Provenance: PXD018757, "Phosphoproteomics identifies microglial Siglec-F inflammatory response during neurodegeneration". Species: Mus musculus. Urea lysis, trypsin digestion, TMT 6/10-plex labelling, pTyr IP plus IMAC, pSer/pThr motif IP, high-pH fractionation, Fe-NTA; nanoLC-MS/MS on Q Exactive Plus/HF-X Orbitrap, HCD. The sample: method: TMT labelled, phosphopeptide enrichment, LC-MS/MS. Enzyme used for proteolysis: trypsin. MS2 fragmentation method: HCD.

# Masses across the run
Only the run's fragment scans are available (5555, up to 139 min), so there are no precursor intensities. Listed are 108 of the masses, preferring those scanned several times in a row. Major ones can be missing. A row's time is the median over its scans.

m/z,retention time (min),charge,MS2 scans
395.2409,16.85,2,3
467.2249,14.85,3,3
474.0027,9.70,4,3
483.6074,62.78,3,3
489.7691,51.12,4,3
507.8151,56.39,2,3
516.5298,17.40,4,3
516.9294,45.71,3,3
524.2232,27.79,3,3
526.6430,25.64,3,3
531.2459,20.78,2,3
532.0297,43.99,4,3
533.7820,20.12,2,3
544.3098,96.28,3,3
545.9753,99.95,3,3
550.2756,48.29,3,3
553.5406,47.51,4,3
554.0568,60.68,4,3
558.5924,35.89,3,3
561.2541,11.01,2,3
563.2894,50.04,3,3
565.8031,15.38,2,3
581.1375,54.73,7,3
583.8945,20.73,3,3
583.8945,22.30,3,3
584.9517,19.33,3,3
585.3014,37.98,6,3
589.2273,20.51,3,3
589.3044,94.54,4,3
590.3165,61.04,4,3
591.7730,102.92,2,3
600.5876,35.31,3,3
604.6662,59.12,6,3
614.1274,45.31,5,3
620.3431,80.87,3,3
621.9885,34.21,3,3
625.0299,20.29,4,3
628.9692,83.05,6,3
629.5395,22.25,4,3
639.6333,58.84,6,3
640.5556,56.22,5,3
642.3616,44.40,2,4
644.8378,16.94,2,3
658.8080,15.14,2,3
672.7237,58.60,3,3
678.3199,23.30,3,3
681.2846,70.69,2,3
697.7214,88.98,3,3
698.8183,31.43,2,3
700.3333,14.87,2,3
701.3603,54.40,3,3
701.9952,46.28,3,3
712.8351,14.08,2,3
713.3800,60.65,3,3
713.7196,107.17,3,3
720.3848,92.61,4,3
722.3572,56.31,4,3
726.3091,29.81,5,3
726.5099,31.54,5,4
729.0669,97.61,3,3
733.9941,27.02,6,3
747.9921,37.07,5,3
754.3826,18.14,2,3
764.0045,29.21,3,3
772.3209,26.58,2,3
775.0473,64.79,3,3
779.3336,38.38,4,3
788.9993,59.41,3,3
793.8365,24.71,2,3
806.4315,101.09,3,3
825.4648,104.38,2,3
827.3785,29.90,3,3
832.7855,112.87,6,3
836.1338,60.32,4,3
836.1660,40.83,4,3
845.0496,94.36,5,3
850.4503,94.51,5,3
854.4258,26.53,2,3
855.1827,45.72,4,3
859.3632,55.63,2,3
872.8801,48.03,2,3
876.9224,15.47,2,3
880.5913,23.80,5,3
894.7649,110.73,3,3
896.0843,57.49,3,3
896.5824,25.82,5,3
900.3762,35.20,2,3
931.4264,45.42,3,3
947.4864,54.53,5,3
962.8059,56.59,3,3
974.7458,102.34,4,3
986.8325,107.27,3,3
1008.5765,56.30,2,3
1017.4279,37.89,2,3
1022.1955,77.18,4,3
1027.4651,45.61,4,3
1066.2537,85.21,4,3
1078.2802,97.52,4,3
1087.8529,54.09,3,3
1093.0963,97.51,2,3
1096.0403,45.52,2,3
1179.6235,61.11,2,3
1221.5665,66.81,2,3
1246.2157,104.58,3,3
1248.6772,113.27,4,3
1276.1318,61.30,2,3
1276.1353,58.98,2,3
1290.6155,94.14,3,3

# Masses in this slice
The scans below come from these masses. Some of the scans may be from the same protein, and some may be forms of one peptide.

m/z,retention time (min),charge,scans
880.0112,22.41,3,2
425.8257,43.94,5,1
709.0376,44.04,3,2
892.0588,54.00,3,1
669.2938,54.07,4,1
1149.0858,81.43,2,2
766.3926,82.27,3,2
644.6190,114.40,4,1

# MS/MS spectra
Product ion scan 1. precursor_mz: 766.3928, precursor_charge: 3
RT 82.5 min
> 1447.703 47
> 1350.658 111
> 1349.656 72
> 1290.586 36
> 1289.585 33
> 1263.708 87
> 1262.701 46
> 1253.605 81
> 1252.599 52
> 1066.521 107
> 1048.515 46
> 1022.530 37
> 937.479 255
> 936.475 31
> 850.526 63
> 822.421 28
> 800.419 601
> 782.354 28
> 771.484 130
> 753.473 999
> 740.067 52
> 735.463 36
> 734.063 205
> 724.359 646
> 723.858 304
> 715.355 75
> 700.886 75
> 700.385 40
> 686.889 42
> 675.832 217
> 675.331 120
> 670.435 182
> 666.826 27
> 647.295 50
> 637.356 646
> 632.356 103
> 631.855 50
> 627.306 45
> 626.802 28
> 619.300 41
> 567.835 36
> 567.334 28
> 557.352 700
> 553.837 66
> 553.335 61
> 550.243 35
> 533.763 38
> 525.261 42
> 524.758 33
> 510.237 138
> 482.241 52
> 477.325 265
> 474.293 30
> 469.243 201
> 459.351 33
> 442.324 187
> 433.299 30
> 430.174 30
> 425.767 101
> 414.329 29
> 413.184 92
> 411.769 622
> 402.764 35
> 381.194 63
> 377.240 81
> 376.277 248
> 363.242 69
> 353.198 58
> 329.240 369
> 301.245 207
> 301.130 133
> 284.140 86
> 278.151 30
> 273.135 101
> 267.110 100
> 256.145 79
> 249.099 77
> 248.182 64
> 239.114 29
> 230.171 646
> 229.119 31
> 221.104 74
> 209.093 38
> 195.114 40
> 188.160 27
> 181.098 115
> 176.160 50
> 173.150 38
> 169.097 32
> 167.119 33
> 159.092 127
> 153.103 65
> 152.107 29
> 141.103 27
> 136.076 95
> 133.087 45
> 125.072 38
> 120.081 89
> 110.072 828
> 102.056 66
Assigned peaks:
102.06  immonium E
110.07  immonium H
136.08  immonium Y
159.09  immonium W
167.12  int(PP-CO)
195.11  int(PP)
229.12  int(ID)
230.17  tag ion
239.11  int(EH-CO)
249.10  int(EH-H2O)
256.15  int(PW-CO)
267.11  int(EH)
273.14  int(HY-CO)
284.14  int(PW)
301.13  int(HY)
301.25  a1+
329.24  b1+
376.28  y1+
381.19  int(PPW)
413.18  int(PWE)
414.33  a2+
430.17  int(EHY)
442.32  b2+
469.24  y5++
477.33  y2+
510.24  int(PPWE)
524.76  y6-H2O++
525.26  y6-H2O++ 13C
533.76  y6++
550.24  int(PWEH)
557.35  b3+
626.80  y7++
637.36  y3+
647.30  int(PPWEH)
670.44  b4+
675.33  y8++
700.39  b10-H3PO4++
723.86  y9++
753.47  b5-H3PO4+
800.42  y4+
850.53  b6-H3PO4+
937.48  y5+
1048.52  y6-H2O+
1066.52  y6+
1252.60  y7+
1262.70  b9-H3PO4+
1349.66  y8+
1350.66  y8+ 13C
Candidate sequences: {"(tmt)-VIDLT(ph)PPWEHYC(cam)TK(tmt)": "99%"}
Source protein: Auxilin (Dnajc6, Q80TZ3)

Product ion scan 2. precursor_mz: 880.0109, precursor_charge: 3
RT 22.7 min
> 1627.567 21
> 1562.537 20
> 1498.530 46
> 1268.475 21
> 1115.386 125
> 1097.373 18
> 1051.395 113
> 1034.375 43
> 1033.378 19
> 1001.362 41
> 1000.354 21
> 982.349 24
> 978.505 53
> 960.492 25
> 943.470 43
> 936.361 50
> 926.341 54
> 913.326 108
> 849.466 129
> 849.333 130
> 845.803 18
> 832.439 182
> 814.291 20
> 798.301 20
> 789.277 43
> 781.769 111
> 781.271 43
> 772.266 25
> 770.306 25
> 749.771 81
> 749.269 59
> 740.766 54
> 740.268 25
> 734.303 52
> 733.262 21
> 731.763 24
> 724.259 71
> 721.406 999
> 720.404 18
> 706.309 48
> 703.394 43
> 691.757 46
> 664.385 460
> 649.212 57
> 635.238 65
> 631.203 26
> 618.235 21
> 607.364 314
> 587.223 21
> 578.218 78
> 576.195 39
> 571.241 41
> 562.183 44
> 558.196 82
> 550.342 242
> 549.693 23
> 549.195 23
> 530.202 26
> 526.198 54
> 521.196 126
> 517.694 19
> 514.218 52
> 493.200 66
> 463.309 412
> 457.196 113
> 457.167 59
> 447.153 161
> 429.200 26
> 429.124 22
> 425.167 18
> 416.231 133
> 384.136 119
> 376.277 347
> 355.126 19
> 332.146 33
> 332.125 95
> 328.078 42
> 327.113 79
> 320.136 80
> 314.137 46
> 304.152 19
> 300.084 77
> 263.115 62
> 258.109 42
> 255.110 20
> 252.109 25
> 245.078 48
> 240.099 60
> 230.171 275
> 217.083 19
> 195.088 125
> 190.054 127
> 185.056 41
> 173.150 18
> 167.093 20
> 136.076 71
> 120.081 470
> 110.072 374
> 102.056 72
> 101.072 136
Assigned peaks:
120.08  immonium F
230.17  tag ion
376.28  y1+
429.20  y6-H3PO4++
463.31  y2+
549.20  y7-H2O++
549.69  y7-NH3++
550.34  y3+
607.36  y4+
Candidate sequences: {"(tmt)-DSFIDS(ph)SSSSSNC(cam)T(ph)S(ph)GSSK(tmt)": "25%", "(tmt)-DSFIDSS(ph)SSSSNC(cam)T(ph)S(ph)GSSK(tmt)": "10%"}
The peaks do not settle the modification site.
Source protein: Ataxin-2 (Atxn2, O70305), if the peptide is right

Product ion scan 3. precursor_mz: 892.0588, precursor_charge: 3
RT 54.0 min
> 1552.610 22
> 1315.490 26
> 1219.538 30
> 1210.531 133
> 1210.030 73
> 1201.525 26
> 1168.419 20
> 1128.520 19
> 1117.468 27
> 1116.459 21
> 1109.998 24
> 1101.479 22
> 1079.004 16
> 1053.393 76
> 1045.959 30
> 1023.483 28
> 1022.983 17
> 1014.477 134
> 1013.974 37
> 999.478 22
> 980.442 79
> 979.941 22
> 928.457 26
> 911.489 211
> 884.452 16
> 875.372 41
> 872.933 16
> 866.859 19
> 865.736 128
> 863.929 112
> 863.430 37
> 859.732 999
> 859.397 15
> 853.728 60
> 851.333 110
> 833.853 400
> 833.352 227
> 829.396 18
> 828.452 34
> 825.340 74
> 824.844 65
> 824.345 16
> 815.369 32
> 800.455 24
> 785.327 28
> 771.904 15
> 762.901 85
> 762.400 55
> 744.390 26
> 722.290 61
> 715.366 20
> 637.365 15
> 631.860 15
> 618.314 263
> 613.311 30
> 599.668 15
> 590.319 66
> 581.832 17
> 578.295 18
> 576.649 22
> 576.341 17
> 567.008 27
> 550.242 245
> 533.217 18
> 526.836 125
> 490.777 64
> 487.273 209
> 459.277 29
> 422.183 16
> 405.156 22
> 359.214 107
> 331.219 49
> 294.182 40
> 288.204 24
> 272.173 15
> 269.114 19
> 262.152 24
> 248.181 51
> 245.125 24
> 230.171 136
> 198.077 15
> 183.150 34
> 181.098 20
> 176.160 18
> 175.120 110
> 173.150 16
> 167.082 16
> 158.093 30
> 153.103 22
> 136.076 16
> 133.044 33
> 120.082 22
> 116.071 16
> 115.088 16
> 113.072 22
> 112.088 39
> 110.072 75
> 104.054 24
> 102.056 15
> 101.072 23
Assigned peaks:
101.07  immonium Q
102.06  immonium E
104.05  immonium M
112.09  immonium R-NH3
120.08  immonium F
133.04  immonium C(cam)
158.09  y1-NH3+
175.12  y1+
230.17  tag ion
245.13  y2-NH3+
262.15  y2+
331.22  a1+
359.21  b1+
405.16  y3-NH3+
422.18  y3+
459.28  a2+
487.27  b2+
533.22  y4-NH3+
550.24  y4+
590.32  a3+
613.31  int(PPRFD)
618.31  b3+
715.37  b4+
722.29  y6+
762.40  b11-H3PO4++
762.90  b11-H3PO4++ 13C
800.46  a5+
824.35  y14-H2O++
824.84  y14-NH3++
825.34  y14-NH3++ 13C
828.45  b5+
833.35  y14++
833.85  y14++ 13C
851.33  y7+
859.40  prec-H3PO4+++
863.43  b13-H3PO4++
911.49  b6-H3PO4+
979.94  y17-H3PO4++
1013.97  b16-H3PO4++
1053.39  y9+
1168.42  y10+
1315.49  y11+
Candidate sequences: {"(tmt)-EQMPLT(ph)PPRFDSDEGDQC(cam)SR": "99%"}
Source protein: cGMP-specific 3',5'-cyclic phosphodiesterase (Pde5a, Q8CG03)

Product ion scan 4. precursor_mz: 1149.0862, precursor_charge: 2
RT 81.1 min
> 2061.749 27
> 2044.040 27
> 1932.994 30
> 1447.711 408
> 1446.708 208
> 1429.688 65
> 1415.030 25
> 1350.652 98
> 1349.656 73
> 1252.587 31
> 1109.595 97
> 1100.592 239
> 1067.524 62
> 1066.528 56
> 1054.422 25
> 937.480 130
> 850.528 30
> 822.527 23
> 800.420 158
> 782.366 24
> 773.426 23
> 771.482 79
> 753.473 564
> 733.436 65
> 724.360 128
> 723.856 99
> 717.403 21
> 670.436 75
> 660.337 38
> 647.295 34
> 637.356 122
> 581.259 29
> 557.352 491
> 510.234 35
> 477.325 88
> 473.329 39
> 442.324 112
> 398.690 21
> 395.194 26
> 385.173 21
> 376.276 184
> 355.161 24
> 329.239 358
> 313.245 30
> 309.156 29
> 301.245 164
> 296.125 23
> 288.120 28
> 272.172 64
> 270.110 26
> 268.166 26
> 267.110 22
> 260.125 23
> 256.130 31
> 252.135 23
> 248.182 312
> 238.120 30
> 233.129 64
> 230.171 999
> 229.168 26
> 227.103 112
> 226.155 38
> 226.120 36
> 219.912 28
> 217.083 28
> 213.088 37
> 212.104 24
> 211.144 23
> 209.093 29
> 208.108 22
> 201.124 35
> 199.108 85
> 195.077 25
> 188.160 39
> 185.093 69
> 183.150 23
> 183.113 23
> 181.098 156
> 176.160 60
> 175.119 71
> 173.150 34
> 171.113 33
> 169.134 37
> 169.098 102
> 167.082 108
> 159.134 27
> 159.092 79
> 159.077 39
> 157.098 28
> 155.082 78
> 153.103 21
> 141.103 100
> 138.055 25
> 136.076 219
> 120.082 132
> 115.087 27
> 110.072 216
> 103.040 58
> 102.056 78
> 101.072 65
Same neutral mass as scan 1, at another charge. Recurring here: scan 1's y1+, y2+, y3+, y4+, y5+, y6+, y8+ and y9++.
Assigned peaks:
102.06  immonium E
110.07  immonium H
136.08  immonium Y
159.09  immonium W
230.17  tag ion
301.25  a1+
329.24  b1+
376.28  y1+
442.32  b2+
477.33  y2+
510.23  int(PPWE)
557.35  b3+
637.36  y3+
647.30  int(PPWEH)
670.44  b4+
723.86  y9++
724.36  y9++ 13C
753.47  b5-H3PO4+
800.42  y4+
850.53  b6-H3PO4+
937.48  y5+
1066.53  y6+
1067.52  y6+ 13C
1349.66  y8+
1350.65  y8+ 13C
1429.69  y9-NH3+
1446.71  y9+
Candidate sequences: {"(tmt)-VIDLT(ph)PPWEHYC(cam)TK(tmt)": "99%"}
Source protein: Auxilin (Dnajc6, Q80TZ3)

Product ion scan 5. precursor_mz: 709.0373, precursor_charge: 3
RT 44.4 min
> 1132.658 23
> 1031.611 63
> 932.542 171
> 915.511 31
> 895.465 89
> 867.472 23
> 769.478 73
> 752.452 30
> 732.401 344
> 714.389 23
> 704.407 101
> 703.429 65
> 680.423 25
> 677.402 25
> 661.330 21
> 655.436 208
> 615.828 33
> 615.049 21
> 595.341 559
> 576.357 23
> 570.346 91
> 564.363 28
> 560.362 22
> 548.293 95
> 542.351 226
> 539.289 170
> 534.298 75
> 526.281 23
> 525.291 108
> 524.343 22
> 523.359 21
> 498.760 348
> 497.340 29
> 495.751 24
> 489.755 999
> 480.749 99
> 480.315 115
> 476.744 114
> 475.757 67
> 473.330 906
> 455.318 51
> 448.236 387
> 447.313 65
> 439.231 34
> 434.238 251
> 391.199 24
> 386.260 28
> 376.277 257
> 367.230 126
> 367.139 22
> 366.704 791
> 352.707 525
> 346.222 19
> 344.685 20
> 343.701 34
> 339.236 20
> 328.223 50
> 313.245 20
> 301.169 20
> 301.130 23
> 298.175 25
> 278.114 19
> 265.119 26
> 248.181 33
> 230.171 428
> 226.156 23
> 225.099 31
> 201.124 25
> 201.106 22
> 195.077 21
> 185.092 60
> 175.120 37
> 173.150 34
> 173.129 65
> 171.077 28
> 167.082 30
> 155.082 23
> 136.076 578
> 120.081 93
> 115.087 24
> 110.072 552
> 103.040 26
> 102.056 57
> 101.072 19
Assigned peaks:
110.07  immonium H
136.08  immonium Y
173.13  int(TV-CO)
201.12  int(TV)
230.17  tag ion
265.12  int(YT)
278.11  int(YN)
298.18  b3++
301.13  int(HY)
328.22  y4-H3PO4++
339.24  a1+
366.70  b4++
367.23  b1+
376.28  y1+
391.20  int(YNL)
439.23  b5-H2O++
448.24  b5++
455.32  y2-H2O+
473.33  y2+
480.32  b2+
489.76  b6-H2O++
498.76  b6++
539.29  b7-H2O++
542.35  y3-H3PO4+
548.29  b7++
595.34  b3+
615.83  y8++
655.44  y4-H3PO4+
704.41  a4+
714.39  b4-H2O+
732.40  b4+
769.48  y5-H3PO4+
867.47  a5+
895.47  b5+
932.54  y6-H3PO4+
1031.61  y7-H3PO4+
1132.66  y8-H3PO4+
Candidate sequences: {"(tmt)-HLDHYTVYNLS(ph)PK(tmt)": "99%"}
Source protein: Auxilin (Dnajc6, Q80TZ3)

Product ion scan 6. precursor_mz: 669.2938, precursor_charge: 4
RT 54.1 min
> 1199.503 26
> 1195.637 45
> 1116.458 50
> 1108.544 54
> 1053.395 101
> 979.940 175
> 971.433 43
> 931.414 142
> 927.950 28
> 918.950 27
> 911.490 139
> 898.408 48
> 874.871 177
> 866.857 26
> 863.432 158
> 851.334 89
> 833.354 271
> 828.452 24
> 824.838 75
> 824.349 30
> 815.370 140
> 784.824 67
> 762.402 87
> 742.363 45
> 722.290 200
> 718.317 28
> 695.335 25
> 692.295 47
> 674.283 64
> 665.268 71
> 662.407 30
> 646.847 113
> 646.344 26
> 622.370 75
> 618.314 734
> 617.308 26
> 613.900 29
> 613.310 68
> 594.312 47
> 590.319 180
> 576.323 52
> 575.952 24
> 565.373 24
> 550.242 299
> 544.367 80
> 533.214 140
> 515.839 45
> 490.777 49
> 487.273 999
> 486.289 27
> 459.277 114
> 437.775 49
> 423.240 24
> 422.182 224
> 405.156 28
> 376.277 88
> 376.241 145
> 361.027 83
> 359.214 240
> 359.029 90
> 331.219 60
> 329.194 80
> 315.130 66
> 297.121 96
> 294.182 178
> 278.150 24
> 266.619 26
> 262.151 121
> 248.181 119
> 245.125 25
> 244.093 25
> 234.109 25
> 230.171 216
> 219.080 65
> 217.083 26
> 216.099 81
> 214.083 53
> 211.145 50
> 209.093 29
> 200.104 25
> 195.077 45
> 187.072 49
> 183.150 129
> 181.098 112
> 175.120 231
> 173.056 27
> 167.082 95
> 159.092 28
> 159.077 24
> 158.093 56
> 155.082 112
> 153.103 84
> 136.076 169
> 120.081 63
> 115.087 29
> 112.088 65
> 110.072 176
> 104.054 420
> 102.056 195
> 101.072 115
Same neutral mass as scan 3, in a different charge state and at about the same time. The peaks in common include scan 3's y1+, y2+, y3+, y4+, y6+, y7+, y9+ and y14++.
Assigned peaks:
101.07  immonium Q
102.06  immonium E
104.05  immonium M
112.09  immonium R-NH3
120.08  immonium F
158.09  y1-NH3+
159.08  int(EG-CO)
173.06  int(GD)
175.12  y1+
183.15  int(PL-CO)
187.07  int(EG)
211.15  int(PL)
216.10  int(DQ-CO)
230.17  tag ion
244.09  int(DQ)
245.13  y2-NH3+
262.15  y2+
266.62  y4-H2O++
331.22  a1+
359.21  b1+
405.16  y3-NH3+
422.18  y3+
459.28  a2+
487.27  b2+
533.21  y4-NH3+
550.24  y4+
590.32  a3+
613.31  int(PPRFD)
618.31  b3+
665.27  y5+
718.32  int(PRFDSD)
722.29  y6+
742.36  int(PLT(ph)PPR)
762.40  b11-H3PO4++
784.82  y13++
824.35  y14-H2O++
824.84  y14-NH3++
828.45  b5+
833.35  y14++
851.33  y7+
863.43  b13-H3PO4++
874.87  y15-H3PO4++
911.49  b6-H3PO4+
927.95  b14-H3PO4++
931.41  y16-H3PO4++
979.94  y17-H3PO4++
1053.40  y9+
Candidate sequences: {"(tmt)-EQMPLT(ph)PPRFDSDEGDQC(cam)SR": "99%"}
Source protein: cGMP-specific 3',5'-cyclic phosphodiesterase (Pde5a, Q8CG03)

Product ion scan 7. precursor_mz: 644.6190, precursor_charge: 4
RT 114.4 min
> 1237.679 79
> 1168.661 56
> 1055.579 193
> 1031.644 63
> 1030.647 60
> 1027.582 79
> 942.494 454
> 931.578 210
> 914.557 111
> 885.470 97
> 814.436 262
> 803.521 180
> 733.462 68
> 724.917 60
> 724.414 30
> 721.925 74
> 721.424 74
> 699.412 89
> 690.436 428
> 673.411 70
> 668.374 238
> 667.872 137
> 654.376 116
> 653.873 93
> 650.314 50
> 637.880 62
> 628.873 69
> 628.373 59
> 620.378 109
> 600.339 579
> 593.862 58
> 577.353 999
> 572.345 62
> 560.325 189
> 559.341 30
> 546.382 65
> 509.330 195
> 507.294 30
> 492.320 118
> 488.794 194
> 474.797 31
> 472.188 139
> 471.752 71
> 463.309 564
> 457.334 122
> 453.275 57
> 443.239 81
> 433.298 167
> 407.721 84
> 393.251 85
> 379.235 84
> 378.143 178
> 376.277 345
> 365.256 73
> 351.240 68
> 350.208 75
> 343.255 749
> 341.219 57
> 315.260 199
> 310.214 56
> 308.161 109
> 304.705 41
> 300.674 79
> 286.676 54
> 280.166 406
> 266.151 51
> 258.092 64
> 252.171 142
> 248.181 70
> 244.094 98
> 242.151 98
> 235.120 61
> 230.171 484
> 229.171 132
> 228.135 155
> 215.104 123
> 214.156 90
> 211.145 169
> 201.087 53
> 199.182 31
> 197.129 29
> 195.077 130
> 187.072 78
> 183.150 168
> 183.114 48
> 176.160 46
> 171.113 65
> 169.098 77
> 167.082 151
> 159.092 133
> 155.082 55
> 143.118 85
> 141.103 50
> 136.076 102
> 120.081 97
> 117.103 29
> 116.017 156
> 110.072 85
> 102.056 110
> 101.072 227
Assigned peaks:
101.07  immonium Q
143.12  int(GL-CO)
171.11  int(GL)
183.15  int(PL-CO)
187.07  int(DA)
211.15  int(PL)
214.16  int(QL-CO)
215.10  int(VD)
228.14  int(VQ)
230.17  tag ion
242.15  int(QL)
244.09  int(DAG)
258.09  int(PC(cam))
310.21  int(PLV)
315.26  a1+
341.22  int(LVQ)
343.26  b1+
376.28  y1+
378.14  int(IS(ph)P)
463.31  y2+
472.19  int(PC(cam)VD)
559.34  y3-H2O+
560.33  y3-NH3+
572.35  a3+
577.35  y3+
600.34  b3+
673.41  y4-NH3+
690.44  y4+
699.41  b4+
803.52  y5+
814.44  b5+
885.47  b6+
914.56  y6-NH3+
931.58  y6+
942.49  b7+
1027.58  a8+
1030.65  y7+
1031.64  y7+ 13C
1055.58  b8+
1168.66  b9+
1237.68  b10-H3PO4+
Candidate sequences: {"(tmt)-IPC(cam)VDAGLIS(ph)PLVQLLNSK(tmt)": "99%"}
Source protein: Rap1 GTPase-GDP dissociation stimulator 1 (Rap1gds1, E9Q912)

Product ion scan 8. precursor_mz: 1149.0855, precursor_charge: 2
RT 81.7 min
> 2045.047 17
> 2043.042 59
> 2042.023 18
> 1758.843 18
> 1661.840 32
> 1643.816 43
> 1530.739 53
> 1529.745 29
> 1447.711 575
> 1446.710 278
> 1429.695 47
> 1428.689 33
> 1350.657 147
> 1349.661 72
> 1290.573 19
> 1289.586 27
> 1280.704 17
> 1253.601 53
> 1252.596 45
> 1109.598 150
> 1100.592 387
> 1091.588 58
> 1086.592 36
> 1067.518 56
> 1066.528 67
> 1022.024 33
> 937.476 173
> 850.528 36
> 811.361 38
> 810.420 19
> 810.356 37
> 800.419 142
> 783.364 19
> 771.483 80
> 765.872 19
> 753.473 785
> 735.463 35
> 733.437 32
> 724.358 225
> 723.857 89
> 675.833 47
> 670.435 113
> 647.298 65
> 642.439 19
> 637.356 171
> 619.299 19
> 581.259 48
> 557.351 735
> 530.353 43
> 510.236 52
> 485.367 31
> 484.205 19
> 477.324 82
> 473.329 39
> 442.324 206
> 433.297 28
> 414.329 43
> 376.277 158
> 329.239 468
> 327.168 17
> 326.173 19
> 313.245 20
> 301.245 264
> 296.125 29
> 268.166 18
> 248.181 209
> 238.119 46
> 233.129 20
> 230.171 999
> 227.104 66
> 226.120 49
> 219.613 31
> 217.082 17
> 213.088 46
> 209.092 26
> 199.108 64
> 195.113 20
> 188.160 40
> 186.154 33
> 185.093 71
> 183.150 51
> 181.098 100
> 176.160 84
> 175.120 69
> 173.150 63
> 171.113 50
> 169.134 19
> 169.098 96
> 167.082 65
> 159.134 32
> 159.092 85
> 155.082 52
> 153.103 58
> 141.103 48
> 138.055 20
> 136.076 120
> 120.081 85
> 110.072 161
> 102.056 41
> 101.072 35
Same neutral mass as scan 1, in a different charge state. Shared peaks include scan 1's y2+, y3+, y4+, y5+, y6+, y7+, y8+ and y9++.
Assigned peaks:
102.06  immonium E
110.07  immonium H
136.08  immonium Y
159.09  immonium W
195.11  int(PP)
230.17  tag ion
301.25  a1+
329.24  b1+
376.28  y1+
414.33  a2+
442.32  b2+
477.32  y2+
510.24  int(PPWE)
557.35  b3+
637.36  y3+
642.44  a4+
647.30  int(PPWEH)
670.44  b4+
723.86  y9++
753.47  b5-H3PO4+
800.42  y4+
810.36  int(PPWEHY)
811.36  int(PPWEHY) 13C
850.53  b6-H3PO4+
937.48  y5+
1066.53  y6+
1252.60  y7+
1253.60  y7+ 13C
1349.66  y8+
1428.69  y9-H2O+
1429.70  y9-H2O+ 13C
1446.71  y9+
1529.75  y10-H3PO4+
Candidate sequences: {"(tmt)-VIDLT(ph)PPWEHYC(cam)TK(tmt)": "99%"}
Source protein: Auxilin (Dnajc6, Q80TZ3)

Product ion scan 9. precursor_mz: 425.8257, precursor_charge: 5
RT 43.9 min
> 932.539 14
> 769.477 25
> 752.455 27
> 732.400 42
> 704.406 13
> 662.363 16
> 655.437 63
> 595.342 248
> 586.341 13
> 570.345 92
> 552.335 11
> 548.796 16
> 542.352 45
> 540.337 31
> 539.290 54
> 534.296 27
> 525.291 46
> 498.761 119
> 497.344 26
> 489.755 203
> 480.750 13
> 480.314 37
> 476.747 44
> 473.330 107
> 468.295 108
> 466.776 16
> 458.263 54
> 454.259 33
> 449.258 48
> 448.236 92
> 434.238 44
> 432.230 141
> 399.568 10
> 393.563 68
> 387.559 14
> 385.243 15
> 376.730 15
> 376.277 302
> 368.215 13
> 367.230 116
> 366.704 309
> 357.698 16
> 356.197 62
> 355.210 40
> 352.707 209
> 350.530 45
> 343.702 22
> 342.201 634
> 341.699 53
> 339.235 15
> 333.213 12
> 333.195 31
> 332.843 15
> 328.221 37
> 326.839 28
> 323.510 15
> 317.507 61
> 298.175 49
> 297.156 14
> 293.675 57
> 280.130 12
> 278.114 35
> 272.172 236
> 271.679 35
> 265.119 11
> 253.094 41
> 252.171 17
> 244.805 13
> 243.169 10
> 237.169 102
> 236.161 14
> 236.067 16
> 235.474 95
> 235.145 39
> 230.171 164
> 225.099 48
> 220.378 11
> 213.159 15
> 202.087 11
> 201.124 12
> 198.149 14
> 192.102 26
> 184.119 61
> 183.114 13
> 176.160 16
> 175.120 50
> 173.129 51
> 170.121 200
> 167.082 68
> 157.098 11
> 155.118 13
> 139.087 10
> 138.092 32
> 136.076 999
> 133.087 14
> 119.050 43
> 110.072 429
Same neutral mass as scan 5, in a different charge state and at about the same time. Shared peaks include that scan's b3+, b3++, b4+, b4++, b5++, b6++, y1+ and y2+.
Assigned peaks:
110.07  immonium H
136.08  immonium Y
173.13  int(TV-CO)
183.11  int(TV-H2O)
184.12  b1++
201.12  int(TV)
225.10  int(DH-CO)
230.17  tag ion
237.17  y2++
244.81  b4+++
253.09  int(DH)
265.12  int(YT)
271.68  y3-H3PO4++
278.11  int(YN)
298.18  b3++
328.22  y4-H3PO4++
332.84  b6+++
339.24  a1+
357.70  b4-H2O++
366.70  b4++
367.23  b1+
376.28  y1+
385.24  y5-H3PO4++
448.24  b5++
466.78  y6-H3PO4++
473.33  y2+
480.31  b2+
489.76  b6-H2O++
498.76  b6++
539.29  b7-H2O++
542.35  y3-H3PO4+
595.34  b3+
655.44  y4-H3PO4+
704.41  a4+
732.40  b4+
769.48  y5-H3PO4+
932.54  y6-H3PO4+
Candidate sequences: {"(tmt)-HLDHYTVYNLS(ph)PK(tmt)": "99%"}
Source protein: Auxilin (Dnajc6, Q80TZ3)

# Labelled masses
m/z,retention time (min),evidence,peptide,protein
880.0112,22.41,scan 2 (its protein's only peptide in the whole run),(tmt)-DSFIDS(ph)SSSSSNC(cam)T(ph)S(ph)GSSK(tmt) (only a guess),"Atxn2, if the peptide is right (rests on one peptide)"
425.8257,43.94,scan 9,(tmt)-HLDHYTVYNLS(ph)PK(tmt),Dnajc6
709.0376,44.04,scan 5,(tmt)-HLDHYTVYNLS(ph)PK(tmt),Dnajc6
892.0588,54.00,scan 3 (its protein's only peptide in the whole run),(tmt)-EQMPLT(ph)PPRFDSDEGDQC(cam)SR,Pde5a (rests on one peptide)
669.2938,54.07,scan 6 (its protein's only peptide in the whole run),(tmt)-EQMPLT(ph)PPRFDSDEGDQC(cam)SR,Pde5a (rests on one peptide)
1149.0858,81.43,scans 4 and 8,(tmt)-VIDLT(ph)PPWEHYC(cam)TK(tmt),Dnajc6
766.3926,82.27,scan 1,(tmt)-VIDLT(ph)PPWEHYC(cam)TK(tmt),Dnajc6
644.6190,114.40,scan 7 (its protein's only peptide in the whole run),(tmt)-IPC(cam)VDAGLIS(ph)PLVQLLNSK(tmt),Rap1gds1 (rests on one peptide)

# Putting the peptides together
- Scans 1, 4, 5, 8 and 9: 2 peptides of Auxilin (Dnajc6, Q80TZ3). These scans cover residues 127-139 and 396-409 of its 938 residues.